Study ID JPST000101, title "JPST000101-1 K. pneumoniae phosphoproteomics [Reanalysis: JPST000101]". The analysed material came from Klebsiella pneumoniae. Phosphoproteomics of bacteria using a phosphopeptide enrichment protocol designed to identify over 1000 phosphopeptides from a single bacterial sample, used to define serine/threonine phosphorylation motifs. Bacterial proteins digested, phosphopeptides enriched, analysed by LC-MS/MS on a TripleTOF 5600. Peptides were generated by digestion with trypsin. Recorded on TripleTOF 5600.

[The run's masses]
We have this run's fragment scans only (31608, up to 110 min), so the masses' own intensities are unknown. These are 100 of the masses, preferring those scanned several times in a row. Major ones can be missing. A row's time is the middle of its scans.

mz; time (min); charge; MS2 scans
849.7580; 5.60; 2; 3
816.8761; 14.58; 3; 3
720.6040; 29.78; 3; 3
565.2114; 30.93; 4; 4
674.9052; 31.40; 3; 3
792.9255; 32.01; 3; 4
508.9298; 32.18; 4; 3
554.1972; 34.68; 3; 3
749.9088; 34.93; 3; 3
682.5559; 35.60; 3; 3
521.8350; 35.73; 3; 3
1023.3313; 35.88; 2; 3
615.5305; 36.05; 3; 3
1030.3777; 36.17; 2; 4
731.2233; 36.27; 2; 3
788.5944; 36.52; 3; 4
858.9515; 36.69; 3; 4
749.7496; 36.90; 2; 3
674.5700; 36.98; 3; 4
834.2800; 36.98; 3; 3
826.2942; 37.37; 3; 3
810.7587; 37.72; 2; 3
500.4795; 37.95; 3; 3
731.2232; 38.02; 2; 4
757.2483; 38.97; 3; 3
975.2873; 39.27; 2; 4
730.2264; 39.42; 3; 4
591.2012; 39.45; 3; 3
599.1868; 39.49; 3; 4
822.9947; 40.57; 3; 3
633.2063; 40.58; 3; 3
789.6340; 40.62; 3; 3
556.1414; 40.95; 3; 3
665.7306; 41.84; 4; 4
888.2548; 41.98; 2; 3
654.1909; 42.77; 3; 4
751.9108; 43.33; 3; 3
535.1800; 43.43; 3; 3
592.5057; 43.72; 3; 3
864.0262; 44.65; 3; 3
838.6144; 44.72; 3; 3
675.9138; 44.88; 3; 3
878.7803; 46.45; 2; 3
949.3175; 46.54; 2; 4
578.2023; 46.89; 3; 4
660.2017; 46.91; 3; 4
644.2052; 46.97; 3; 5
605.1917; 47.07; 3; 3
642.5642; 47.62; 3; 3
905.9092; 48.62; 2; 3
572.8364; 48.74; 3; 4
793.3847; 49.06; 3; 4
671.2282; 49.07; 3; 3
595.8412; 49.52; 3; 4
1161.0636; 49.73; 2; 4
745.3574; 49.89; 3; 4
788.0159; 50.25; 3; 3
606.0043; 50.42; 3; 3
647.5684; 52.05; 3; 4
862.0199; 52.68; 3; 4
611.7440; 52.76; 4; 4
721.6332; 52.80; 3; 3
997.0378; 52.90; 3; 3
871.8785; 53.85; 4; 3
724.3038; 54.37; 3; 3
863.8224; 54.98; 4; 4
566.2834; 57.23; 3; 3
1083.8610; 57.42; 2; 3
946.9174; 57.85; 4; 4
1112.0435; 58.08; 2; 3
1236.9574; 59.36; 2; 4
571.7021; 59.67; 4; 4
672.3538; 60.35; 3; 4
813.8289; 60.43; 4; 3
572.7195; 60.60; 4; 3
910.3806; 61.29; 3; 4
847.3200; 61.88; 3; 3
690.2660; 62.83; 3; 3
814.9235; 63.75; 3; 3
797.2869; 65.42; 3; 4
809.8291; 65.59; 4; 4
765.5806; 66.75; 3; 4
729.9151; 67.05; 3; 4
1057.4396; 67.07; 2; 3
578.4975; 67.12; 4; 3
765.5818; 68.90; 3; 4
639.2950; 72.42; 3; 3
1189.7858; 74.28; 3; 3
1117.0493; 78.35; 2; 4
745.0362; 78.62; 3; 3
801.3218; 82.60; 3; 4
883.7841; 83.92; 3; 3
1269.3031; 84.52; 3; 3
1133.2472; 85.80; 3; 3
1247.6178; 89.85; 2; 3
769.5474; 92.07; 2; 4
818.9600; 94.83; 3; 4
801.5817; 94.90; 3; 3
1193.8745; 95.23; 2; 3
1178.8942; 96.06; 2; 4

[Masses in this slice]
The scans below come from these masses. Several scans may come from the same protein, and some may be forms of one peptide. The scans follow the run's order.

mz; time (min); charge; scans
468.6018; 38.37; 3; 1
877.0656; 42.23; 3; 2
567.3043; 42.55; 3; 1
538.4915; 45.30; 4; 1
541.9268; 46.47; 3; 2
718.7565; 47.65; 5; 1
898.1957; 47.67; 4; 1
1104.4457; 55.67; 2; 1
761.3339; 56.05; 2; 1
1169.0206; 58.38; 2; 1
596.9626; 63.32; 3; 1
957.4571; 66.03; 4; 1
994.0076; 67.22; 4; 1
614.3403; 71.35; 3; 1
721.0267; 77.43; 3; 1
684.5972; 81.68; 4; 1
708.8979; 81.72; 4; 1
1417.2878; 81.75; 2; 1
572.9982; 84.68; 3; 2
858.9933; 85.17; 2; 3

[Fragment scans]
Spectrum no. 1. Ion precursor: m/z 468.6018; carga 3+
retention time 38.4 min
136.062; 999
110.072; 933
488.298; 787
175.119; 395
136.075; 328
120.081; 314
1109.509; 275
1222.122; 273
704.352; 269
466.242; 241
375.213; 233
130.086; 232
Annotation: y1+ = 175.12, y3+ = 466.24, y5+ = 704.35, b3+ = 375.21, b4+ = 488.30, imm. H = 110.07, imm. F = 120.08, imm. Y = 136.08
Rank 1: RAFIIVTHYQR - 99%

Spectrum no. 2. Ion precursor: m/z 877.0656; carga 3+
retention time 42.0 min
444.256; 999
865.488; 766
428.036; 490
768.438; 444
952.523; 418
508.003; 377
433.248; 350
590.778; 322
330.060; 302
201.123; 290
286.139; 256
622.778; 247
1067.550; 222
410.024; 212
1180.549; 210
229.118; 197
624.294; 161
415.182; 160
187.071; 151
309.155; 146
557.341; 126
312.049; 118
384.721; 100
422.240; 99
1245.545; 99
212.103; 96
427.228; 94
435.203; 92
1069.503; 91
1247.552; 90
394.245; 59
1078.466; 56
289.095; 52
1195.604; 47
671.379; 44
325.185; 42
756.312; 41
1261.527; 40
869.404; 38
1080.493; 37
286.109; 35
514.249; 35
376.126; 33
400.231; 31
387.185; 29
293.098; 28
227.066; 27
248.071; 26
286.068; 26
Annotation: y4+ = 444.26, y5+ = 557.34, y6+ = 671.38, y7+ = 768.44, y7++ = 384.72, y8+ = 865.49, y8++ = 433.25, y9+ = 952.52, y10+ = 1067.55, y11+ = 1195.60, b2+ = 229.12, b3+ = 286.14, b4+ = 415.18, b5+ = 514.25, y4-NH3+ = 427.23, y16-H2O++ = 869.40, a2+ = 201.12, a4+ = 387.19, GE internal = 187.07, PN internal = 212.10, SC(cam) internal = 248.07, C(cam)Q internal = 289.10, PPN internal = 309.16, PNI internal = 325.19, SC(cam)Q internal = 376.13, PPNI internal = 422.24
Rank 1: DLGEVSGESC(cam)QASNQDSPPNIPTAR - 99%

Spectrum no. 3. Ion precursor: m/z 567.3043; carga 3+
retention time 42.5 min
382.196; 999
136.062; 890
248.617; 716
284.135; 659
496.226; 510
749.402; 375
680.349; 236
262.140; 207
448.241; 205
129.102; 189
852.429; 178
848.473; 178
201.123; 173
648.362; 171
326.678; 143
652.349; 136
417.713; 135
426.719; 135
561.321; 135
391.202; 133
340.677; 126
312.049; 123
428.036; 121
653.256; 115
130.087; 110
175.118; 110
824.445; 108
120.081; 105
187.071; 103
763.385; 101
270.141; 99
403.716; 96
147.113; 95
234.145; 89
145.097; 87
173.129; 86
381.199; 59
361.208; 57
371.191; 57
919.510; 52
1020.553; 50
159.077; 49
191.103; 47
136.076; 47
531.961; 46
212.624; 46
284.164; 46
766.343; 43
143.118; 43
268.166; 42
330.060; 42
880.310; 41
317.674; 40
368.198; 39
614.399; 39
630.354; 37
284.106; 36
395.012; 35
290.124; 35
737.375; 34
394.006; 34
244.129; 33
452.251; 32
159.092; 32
Annotation: y1+ = 147.11, y2+ = 262.14, y3+ = 361.21, y4+ = 448.24, y5+ = 561.32, y6+ = 648.36, y7+ = 749.40, y8+ = 848.47, y9+ = 919.51, y10+ = 1020.55, b3+ = 381.20, b3++ = 191.10, b4+ = 496.23, b4++ = 248.62, b5++ = 284.14, b6+ = 680.35, b6++ = 340.68, b7++ = 391.20, b8+ = 852.43, b8++ = 426.72, y1-H2O+ = 129.10, y1-NH3+ = 130.09, y2-H2O+ = 244.13, b7-H2O+ = 763.39, b7-H2O++ = 382.20, b8-H2O++ = 417.71, a6+ = 652.35, DA-CO internal = 159.08, VT-CO internal = 173.13, DA internal = 187.07, VT internal = 201.12
Rank 1: RSHDALTAVTSLSVDK - 99%

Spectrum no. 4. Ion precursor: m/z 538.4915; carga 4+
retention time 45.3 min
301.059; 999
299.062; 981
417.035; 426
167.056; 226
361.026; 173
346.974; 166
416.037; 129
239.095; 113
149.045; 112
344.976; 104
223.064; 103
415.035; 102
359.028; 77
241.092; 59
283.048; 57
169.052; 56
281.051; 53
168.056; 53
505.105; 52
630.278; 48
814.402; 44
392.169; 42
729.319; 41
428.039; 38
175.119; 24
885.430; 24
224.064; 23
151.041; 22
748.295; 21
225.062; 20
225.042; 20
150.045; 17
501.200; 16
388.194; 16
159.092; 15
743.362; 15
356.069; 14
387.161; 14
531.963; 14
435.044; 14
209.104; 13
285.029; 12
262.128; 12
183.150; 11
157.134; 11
Annotation: y1+ = 175.12, y3+ = 392.17, y5+ = 630.28, y6+ = 743.36, y7+ = 814.40, y8+ = 885.43, b3+ = 387.16, b6+ = 748.30
Rank 1: DRDM(ox)VDAFYHAALTHC(cam)GR - 90%

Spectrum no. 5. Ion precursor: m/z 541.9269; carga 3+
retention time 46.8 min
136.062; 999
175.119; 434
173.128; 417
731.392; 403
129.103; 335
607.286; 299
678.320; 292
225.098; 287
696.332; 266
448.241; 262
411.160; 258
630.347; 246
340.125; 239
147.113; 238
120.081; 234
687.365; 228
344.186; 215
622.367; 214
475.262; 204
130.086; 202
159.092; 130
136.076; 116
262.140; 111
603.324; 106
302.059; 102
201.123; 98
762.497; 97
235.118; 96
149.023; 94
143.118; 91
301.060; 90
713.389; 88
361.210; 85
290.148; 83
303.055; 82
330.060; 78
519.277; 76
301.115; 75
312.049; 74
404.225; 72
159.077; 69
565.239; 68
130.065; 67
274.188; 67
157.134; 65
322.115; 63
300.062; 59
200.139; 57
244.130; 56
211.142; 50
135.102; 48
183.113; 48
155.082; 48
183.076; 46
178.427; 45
Relative to scan 3, the neutral mass is about 76.13 Da lighter. Recurring here: scan 3's y1+, y2+, y3+ and y4+.
Annotation: y1+ = 147.11, y2+ = 262.14, y3+ = 361.21, y4+ = 448.24, b2+ = 225.10, b3+ = 340.13, b4+ = 411.16, b7+ = 696.33, y1-H2O+ = 129.10, y1-NH3+ = 130.09, y2-H2O+ = 244.13, y6-H3PO4+ = 630.35, y7-H3PO4+ = 731.39, b3-H2O+ = 322.12, b6-H2O+ = 607.29, b7-H2O+ = 678.32
Rank 1: SHDALTAVTS(ph)LSVDK - 90%; SHDALTAVT(ph)SLSVDK - 5%
Positional isomers that this scan does not fully resolve.

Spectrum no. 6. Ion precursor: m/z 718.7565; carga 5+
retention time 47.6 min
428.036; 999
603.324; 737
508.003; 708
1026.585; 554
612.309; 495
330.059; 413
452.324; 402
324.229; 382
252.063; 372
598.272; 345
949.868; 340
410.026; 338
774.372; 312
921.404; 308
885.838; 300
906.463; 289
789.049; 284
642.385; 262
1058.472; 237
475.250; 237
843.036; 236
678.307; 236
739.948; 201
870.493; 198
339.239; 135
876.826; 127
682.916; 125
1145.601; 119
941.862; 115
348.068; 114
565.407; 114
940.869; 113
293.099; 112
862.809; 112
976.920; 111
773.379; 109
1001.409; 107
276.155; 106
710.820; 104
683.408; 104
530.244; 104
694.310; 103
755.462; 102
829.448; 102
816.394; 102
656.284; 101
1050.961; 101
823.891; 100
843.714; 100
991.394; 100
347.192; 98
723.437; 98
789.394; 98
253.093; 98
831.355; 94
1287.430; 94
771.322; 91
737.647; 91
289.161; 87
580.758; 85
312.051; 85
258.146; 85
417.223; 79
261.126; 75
Annotation: y2+ = 276.16, y3+ = 347.19, y5+ = 475.25, y6+ = 612.31, y9+ = 921.40, y10+ = 1058.47, y11++ = 598.27, y16++ = 885.84, y18++ = 949.87, b6+ = 642.39, b7+ = 755.46, b8+ = 870.49, b10+ = 1026.59, b13++ = 682.92, y2-H2O+ = 258.15, y16-H2O++ = 876.83, y18-H2O++ = 940.87, y19-H2O++ = 991.39, PLL internal = 324.23, KPL internal = 339.24, KPLL internal = 452.32
Rank 1: KVTIAELDGVKPLLITGADDDDDHHGHDHGAAEK - 90%

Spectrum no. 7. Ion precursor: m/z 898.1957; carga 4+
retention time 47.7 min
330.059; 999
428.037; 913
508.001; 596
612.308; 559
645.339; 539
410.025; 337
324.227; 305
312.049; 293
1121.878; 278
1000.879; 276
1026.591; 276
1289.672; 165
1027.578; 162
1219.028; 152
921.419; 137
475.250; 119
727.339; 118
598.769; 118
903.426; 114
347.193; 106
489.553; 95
Same neutral mass as scan 6, at another charge and at about the same time. Shared peaks include that scan's b10+, y3+, y5+, y6+ and y9+.
Annotation: y3+ = 347.19, y5+ = 475.25, y6+ = 612.31, y7+ = 727.34, y9+ = 921.42, b10+ = 1026.59
Rank 1: KVTIAELDGVKPLLITGADDDDDHHGHDHGAAEK - 60%

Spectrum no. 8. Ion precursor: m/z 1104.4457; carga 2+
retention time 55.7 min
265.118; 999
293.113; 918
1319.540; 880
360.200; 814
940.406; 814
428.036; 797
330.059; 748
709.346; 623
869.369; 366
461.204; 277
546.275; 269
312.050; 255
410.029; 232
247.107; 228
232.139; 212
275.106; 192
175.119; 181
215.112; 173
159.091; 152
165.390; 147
Annotation: y1+ = 175.12, y2+ = 232.14, y4+ = 360.20, y5+ = 546.28, y6+ = 709.35, y7+ = 869.37, y8+ = 940.41, y11+ = 1319.54, b2+ = 293.11, y2-NH3+ = 215.11, b2-H2O+ = 275.11, b4-H2O+ = 461.20, a2+ = 265.12, imm. W = 159.09
Rank 1: EYVSSC(cam)YSEYAC(cam)YWGAGR - 99%

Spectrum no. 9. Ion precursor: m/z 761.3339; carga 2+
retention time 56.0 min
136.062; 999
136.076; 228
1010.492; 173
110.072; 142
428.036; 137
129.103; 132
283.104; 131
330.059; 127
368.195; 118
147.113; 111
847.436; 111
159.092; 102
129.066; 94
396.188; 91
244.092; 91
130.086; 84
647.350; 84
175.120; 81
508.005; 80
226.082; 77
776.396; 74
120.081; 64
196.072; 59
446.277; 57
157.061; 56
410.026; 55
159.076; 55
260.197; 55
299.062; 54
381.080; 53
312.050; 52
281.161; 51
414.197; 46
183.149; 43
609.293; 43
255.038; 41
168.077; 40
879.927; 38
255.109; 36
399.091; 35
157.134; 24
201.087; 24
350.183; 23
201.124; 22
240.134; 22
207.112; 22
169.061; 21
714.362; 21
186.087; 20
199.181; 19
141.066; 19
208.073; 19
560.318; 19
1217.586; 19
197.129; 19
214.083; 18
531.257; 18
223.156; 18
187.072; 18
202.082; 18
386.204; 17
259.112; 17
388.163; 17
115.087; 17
Annotation: y1+ = 147.11, y2+ = 260.20, y3+ = 446.28, y4+ = 560.32, y5+ = 647.35, y6+ = 776.40, y7+ = 847.44, y8+ = 1010.49, b2+ = 255.04, b4+ = 399.09, y1-H2O+ = 129.10, y1-NH3+ = 130.09, b2-H3PO4+ = 157.06, b3-H3PO4+ = 244.09, b4-H2O+ = 381.08, b5-H3PO4+ = 414.20, SNW internal = 388.16, imm. Y = 136.08, imm. W = 159.09
Rank 1: SS(ph)SGLYAESNWLK - 70%; S(ph)SSGLYAESNWLK - 25%
Positional isomers that this scan does not fully resolve.

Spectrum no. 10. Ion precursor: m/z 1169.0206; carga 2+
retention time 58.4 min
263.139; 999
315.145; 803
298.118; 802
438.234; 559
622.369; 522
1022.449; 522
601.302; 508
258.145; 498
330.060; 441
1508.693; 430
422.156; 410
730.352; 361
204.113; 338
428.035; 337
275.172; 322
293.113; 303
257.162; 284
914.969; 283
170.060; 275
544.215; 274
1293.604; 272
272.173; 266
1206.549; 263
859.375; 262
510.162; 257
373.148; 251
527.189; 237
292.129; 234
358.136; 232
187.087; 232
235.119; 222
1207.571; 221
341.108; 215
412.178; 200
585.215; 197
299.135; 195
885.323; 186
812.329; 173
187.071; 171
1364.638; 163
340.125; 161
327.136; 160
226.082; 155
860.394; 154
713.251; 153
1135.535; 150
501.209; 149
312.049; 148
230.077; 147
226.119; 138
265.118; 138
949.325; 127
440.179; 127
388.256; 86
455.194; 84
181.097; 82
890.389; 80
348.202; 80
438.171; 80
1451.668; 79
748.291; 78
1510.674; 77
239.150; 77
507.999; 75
Annotation: y2+ = 275.17, y3+ = 438.23, y4+ = 601.30, y5+ = 730.35, y6+ = 859.38, y7+ = 1022.45, y8+ = 1135.54, y9+ = 1206.55, y10+ = 1293.60, y11+ = 1364.64, y12+ = 1451.67, y13+ = 1508.69, b2+ = 187.07, b3+ = 373.15, b4+ = 501.21, y2-H2O+ = 257.16, y2-NH3+ = 258.15, b6-NH3+ = 713.25, b7-NH3+ = 812.33, QND internal = 358.14, YEE internal = 422.16, YYQ internal = 455.19, WQND internal = 544.22
Rank 1: GEWQNDVGSASAIYEEYYQK - 99%

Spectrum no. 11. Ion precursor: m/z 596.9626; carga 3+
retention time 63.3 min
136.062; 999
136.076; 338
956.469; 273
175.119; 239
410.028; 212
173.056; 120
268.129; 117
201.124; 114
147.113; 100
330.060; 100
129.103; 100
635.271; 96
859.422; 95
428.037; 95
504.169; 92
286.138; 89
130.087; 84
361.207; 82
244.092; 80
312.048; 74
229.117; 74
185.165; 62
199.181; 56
Annotation: y1+ = 147.11, y3+ = 361.21, y7+ = 859.42, y8+ = 956.47, b2+ = 173.06, b3+ = 244.09, b6+ = 635.27, y1-H2O+ = 129.10, y1-NH3+ = 130.09, b5-H2O+ = 504.17, PST-H2O internal = 268.13, PST internal = 286.14, imm. Y = 136.08
Rank 1: DGAYDLVVPSTYFVDK - 90%

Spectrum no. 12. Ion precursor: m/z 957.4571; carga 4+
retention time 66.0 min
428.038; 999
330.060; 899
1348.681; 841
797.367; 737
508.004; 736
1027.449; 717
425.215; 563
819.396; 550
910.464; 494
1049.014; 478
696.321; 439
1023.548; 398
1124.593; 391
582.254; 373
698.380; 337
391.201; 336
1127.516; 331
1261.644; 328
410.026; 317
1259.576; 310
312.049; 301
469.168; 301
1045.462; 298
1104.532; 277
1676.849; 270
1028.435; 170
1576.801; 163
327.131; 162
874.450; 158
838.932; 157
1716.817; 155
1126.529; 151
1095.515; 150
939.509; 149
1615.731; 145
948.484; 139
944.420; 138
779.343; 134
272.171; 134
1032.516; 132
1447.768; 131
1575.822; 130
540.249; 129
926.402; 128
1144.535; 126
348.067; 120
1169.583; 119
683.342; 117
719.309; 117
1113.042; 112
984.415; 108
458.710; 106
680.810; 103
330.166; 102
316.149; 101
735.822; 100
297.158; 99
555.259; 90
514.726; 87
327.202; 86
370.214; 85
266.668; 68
Annotation: y3+ = 425.22, y4+ = 540.25, y6+ = 696.32, y7+ = 797.37, y8+ = 910.46, y9+ = 1023.55, y10+ = 1124.59, y11+ = 1261.64, y12+ = 1348.68, y13+ = 1447.77, y15+ = 1575.82, y16+ = 1676.85, y16++ = 838.93, y17++ = 874.45, y20++ = 1049.01, y21++ = 1113.04, y22++ = 1169.58, b4+ = 469.17, b5+ = 582.25, b8+ = 944.42, b9+ = 1045.46, b10+ = 1144.54, b11+ = 1259.58, b12++ = 680.81, y21-NH3++ = 1104.53, b7-H2O+ = 779.34, b8-H2O+ = 926.40, b9-H2O+ = 1027.45, b9-NH3+ = 1028.44, b9-NH3++ = 514.73, b10-H2O+ = 1126.53, b10-NH3+ = 1127.52, b13-H2O++ = 735.82, TVD internal = 316.15
Rank 1: SDEHLNTFTVDTQLQSDFATGAVSHTLLTGVDYSR isolated at M+1 - 50%; SDEHLNTFTVDTQ(deam)LQSDFATGAVSHTLLTGVDYSR - 40%; SDEHLNTFTVDTQLQ(deam)SDFATGAVSHTLLTGVDYSR - 5%
The extra dalton could be deamidation or an isotope peak.

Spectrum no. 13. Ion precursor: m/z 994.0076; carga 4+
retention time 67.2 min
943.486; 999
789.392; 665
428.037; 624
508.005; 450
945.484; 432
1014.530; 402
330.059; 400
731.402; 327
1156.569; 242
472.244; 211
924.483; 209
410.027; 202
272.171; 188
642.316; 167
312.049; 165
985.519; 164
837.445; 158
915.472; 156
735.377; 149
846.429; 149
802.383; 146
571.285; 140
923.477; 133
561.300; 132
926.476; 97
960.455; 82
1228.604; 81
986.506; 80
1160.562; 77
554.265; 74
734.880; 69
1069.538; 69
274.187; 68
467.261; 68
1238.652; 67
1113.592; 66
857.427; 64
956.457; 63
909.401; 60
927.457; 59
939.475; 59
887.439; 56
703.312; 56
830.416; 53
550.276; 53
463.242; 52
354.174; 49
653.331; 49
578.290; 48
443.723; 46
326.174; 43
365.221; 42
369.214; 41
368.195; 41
Annotation: y5+ = 561.30, y7+ = 731.40, y8+ = 846.43, y9+ = 943.49, y9++ = 472.24, y10+ = 1014.53, y11+ = 1113.59, b6+ = 571.29, b7+ = 642.32, b8+ = 789.39, b9++ = 443.72, b10+ = 985.52, b12++ = 550.28, b13+ = 1156.57, b16++ = 734.88, b30+++ = 986.51, y9-NH3+ = 926.48, y9-H2O++ = 463.24, b6-NH3+ = 554.27, PVGGG internal = 368.20, PVGGGV internal = 467.26, b16++ isotope = 735.38
Rank 1: KGDNGVAFPVGGGVNVALTDSIHVFGEGYVAPDGLNNSVK isolated at M+2 - 85%

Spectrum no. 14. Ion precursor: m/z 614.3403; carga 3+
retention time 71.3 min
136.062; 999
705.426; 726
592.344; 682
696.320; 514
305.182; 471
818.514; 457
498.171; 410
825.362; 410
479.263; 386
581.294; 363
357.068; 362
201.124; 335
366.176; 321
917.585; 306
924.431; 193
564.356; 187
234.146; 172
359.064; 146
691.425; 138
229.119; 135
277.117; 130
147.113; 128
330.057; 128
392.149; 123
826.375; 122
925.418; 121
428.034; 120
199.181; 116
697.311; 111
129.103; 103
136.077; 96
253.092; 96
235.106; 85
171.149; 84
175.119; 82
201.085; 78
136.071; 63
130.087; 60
Annotation: y1+ = 147.11, y2+ = 234.15, y3+ = 305.18, y5+ = 581.29, y6+ = 696.32, y7+ = 825.36, y8+ = 924.43, b4+ = 479.26, b5+ = 592.34, b6+ = 705.43, b7+ = 818.51, b8+ = 917.59, y1-H2O+ = 129.10, y1-NH3+ = 130.09, a2+ = 199.18, ID-CO internal = 201.12, ID internal = 229.12, DH internal = 253.09, FE internal = 277.12, IDH internal = 366.18
Rank 1: LIDHILLVVEDFEASK - 99%

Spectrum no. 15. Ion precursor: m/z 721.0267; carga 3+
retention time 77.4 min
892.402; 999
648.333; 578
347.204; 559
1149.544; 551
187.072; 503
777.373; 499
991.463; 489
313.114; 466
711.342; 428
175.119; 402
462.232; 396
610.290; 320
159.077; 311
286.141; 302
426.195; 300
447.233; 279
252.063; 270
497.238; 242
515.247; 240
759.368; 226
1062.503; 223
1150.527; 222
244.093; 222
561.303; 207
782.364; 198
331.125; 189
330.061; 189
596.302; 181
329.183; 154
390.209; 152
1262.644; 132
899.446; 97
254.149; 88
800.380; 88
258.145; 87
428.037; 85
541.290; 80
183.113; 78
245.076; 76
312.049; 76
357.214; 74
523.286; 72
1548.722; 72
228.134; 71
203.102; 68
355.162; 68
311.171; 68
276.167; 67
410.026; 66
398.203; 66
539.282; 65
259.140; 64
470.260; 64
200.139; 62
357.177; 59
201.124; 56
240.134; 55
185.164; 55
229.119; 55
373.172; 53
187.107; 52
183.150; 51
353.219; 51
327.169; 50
Annotation: y1+ = 175.12, y2+ = 276.17, y3+ = 347.20, y4+ = 462.23, y5+ = 561.30, y6+ = 648.33, y7+ = 777.37, y8+ = 892.40, y9+ = 991.46, y10+ = 1062.50, y11+ = 1149.54, b2+ = 187.07, b3+ = 244.09, b4+ = 331.13, b6+ = 515.25, b9+ = 800.38, b10+ = 899.45, y2-NH3+ = 259.14, y7-H2O+ = 759.37, b4-H2O+ = 313.11, b5-H2O+ = 426.20, b6-H2O+ = 497.24, b7-H2O+ = 596.30, b9-H2O+ = 782.36, a2+ = 159.08, SI-H2O internal = 183.11, SV internal = 187.11, SI internal = 201.12, AVG internal = 228.13, EV internal = 229.12, GSI-H2O internal = 240.13, DE internal = 245.08, GSI internal = 258.15, VGE internal = 286.14, AGSI internal = 329.18, AVGE internal = 357.18, SAVD internal = 373.17
Rank 1: DAGSIAVGEVISAVDESVDATR - 99%

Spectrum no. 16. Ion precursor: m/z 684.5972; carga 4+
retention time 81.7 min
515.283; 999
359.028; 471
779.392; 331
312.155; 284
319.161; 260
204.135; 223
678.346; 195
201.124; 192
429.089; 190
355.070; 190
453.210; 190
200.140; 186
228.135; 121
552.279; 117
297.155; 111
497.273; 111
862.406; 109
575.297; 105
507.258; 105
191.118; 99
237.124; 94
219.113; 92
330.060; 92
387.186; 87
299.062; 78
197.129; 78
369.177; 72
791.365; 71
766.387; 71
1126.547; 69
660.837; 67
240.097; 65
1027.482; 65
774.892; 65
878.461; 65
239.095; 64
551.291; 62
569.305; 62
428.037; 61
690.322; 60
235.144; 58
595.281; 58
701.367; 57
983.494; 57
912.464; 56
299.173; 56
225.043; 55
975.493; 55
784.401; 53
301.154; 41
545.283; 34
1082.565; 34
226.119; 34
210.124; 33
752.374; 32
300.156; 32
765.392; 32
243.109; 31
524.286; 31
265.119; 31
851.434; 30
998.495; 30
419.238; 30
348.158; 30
Annotation: y2+ = 204.14, y3+ = 319.16, y5+ = 515.28, y6+ = 678.35, y7+ = 779.39, y8+ = 878.46, b2+ = 228.14, b3+ = 299.17, b6+ = 569.31, y3-H2O+ = 301.15, y5-H2O+ = 497.27, b2-H2O+ = 210.12, b5-NH3+ = 453.21, b6-H2O+ = 551.29, b6-NH3+ = 552.28, b8-H2O+ = 765.39, b10-H2O+ = 983.49, b11-H2O+ = 1082.57, b13-H2O++ = 660.84, b15-H2O++ = 774.89, a2+ = 200.14, precursor+++ = 912.46, AF-CO internal = 191.12, PV internal = 197.13, TV internal = 201.12, AF internal = 219.11, TY-CO internal = 237.12, ANG internal = 243.11, TY internal = 265.12, PVD internal = 312.16, PVDG internal = 369.18
Rank 1: QVANGVVDAFVHTVEQYVTYPVDGK - 90%

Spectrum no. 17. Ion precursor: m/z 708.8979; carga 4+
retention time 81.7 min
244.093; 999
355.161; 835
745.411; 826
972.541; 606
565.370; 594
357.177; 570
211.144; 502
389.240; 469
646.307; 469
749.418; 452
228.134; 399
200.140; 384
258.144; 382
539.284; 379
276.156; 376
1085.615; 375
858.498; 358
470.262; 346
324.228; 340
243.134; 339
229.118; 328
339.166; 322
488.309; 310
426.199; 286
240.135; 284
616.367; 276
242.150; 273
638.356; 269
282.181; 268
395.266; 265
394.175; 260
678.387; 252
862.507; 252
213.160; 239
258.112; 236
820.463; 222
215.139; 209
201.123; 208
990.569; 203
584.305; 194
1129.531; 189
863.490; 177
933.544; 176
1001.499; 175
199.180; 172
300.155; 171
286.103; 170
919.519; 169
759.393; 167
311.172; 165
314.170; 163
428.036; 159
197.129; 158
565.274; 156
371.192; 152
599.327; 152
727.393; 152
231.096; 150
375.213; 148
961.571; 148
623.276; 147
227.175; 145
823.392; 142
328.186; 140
Annotation: y2+ = 276.16, y3+ = 389.24, y4+ = 488.31, y5+ = 616.37, y6+ = 745.41, y7+ = 858.50, y8+ = 972.54, y9+ = 1085.62, y13++ = 759.39, b3+ = 242.15, b6+ = 565.37, b10+ = 919.52, b11+ = 990.57, y2-H2O+ = 258.14, y6-H2O+ = 727.39, y10-NH3++ = 599.33, PAA internal = 240.14, APL internal = 282.18, DAL internal = 300.16, PLL internal = 324.23, VLD internal = 328.19, ELN-H2O internal = 339.17, PAAD internal = 355.16, ELN internal = 357.18, IEQ internal = 371.19, APLL internal = 395.27, PAADA internal = 426.20, ELNI internal = 470.26, PAADAL internal = 539.28
Rank 1: AVAPLLPAADALVLDSTELNIEQVIEK - 99%

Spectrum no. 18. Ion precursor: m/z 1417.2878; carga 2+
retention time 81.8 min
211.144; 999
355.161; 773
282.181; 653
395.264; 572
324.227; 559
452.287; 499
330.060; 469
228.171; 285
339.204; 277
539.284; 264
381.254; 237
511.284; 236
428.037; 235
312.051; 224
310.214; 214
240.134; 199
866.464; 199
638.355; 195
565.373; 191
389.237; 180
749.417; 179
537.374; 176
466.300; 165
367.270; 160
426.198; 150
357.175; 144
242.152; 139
Annotation: y3+ = 389.24, b3+ = 242.15, b4+ = 339.20, b5+ = 452.29, b6+ = 565.37, a6+ = 537.37
Rank 1: AVAPLLPAADALVLDSTELNIEQVIEK isolated at M+1 - 60%

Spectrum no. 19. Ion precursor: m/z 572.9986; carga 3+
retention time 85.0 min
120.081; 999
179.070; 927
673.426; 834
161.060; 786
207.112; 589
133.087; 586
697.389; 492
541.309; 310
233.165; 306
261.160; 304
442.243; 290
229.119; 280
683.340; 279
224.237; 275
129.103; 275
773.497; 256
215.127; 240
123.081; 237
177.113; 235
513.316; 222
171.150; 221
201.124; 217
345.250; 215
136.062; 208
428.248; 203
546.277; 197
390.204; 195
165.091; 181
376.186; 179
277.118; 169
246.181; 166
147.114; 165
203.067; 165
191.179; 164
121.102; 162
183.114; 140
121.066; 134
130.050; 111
Annotation: y1+ = 147.11, y2+ = 246.18, y3+ = 345.25, y6+ = 673.43, b2+ = 261.16, b3+ = 390.20, y1-H2O+ = 129.10, a2+ = 233.17, FEV internal = 376.19, VNTL internal = 428.25, imm. F = 120.08
Rank 1: LFEVEVEVVNTLVVK - 90%

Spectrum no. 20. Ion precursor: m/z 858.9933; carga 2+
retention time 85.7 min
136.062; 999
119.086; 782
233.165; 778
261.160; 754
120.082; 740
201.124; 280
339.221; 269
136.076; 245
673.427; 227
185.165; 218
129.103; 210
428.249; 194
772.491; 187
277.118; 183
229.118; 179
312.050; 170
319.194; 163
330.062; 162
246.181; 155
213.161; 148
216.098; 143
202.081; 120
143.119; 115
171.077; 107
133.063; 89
The same neutral mass as scan 19, in a different charge state. Shared peaks include that scan's b2+, y2+ and y6+.
Annotation: y2+ = 246.18, y6+ = 673.43, y7+ = 772.49, b2+ = 261.16, y1-H2O+ = 129.10, a2+ = 233.17, VNTL internal = 428.25, imm. F = 120.08
Rank 1: LFEVEVEVVNTLVVK - 90%

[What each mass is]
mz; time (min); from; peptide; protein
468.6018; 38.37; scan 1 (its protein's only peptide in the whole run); RAFIIVTHYQR; sufC (rests on one peptide)
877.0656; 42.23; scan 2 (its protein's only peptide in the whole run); DLGEVSGESC(cam)QASNQDSPPNIPTAR; rcsF (rests on one peptide)
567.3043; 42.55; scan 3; RSHDALTAVTSLSVDK; rpmF
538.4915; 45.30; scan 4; DRDM(ox)VDAFYHAALTHC(cam)GR; Lactoylglutathione lyase (A0A332NZC9)
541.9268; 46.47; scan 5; SHDALTAVTS(ph)LSVDK (site uncertain); rpmF
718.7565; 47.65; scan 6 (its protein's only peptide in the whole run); KVTIAELDGVKPLLITGADDDDDHHGHDHGAAEK; High-affinity zinc uptake system protein ZnuA (A0A377V371) (rests on one peptide)
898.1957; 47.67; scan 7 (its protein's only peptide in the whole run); KVTIAELDGVKPLLITGADDDDDHHGHDHGAAEK (uncertain); High-affinity zinc uptake system protein ZnuA (A0A377V371), if the peptide is right (rests on one peptide)
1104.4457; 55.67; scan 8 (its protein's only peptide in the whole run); EYVSSC(cam)YSEYAC(cam)YWGAGR; Ferrichrome outer membrane transporter (A0ABD7NQD3) (rests on one peptide)
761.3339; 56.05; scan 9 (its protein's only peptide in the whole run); SS(ph)SGLYAESNWLK (site uncertain); Exported protein (A0A330VXP7) (rests on one peptide)
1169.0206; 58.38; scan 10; GEWQNDVGSASAIYEEYYQK; potD
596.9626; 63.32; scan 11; DGAYDLVVPSTYFVDK; potD
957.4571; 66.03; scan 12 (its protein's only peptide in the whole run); SDEHLNTFTVDTQLQSDFATGAVSHTLLTGVDYSR isolated at M+1 (uncertain); Ferrichrome outer membrane transporter (A0ABD7NQD3) (rests on one peptide)
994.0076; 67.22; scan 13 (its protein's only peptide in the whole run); KGDNGVAFPVGGGVNVALTDSIHVFGEGYVAPDGLNNSVK isolated at M+2; Exported protein (A0A330VXP7) (rests on one peptide)
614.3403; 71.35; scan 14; LIDHILLVVEDFEASK; Lactoylglutathione lyase (A0A332NZC9)
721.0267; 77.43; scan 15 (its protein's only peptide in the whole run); DAGSIAVGEVISAVDESVDATR; iscR (rests on one peptide)
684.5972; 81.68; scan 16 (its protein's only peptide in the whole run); QVANGVVDAFVHTVEQYVTYPVDGK; NADH-dependent alcohol dehydrogenase (A0A422ZNB8) (rests on one peptide)
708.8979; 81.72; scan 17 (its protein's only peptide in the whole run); AVAPLLPAADALVLDSTELNIEQVIEK; cmk (rests on one peptide)
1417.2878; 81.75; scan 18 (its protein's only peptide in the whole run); AVAPLLPAADALVLDSTELNIEQVIEK isolated at M+1 (uncertain); cmk, if the peptide is right (rests on one peptide)
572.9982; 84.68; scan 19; LFEVEVEVVNTLVVK; rplW
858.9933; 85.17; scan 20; LFEVEVEVVNTLVVK; rplW

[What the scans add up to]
- Scans 3 and 5: 2 peptides of Large ribosomal subunit protein bL32 (rpmF, A6T7E9). These scans cover residues 17-32 of its 57 residues.
- Scans 4 and 14: 2 peptides of Lactoylglutathione lyase (FME62_01425, A0A332NZC9). These scans cover residues 11-26 and 79-96 of its 144 residues.
- Scans 8 and 12: 2 peptides of Ferrichrome outer membrane transporter (fhuA_3, A0ABD7NQD3). These scans cover residues 368-402 and 708-725 of its 735 residues.
- Scans 9 and 13: 2 peptides of Exported protein (FME62_13690, A0A330VXP7). These scans cover residues 42-54 and 91-130 of its 181 residues.
- Scans 10 and 11: 2 peptides of Spermidine/putrescine transport system permease protein PotC (potD, A0A377W629). These scans cover residues 335-350 and 585-604 of its 609 residues.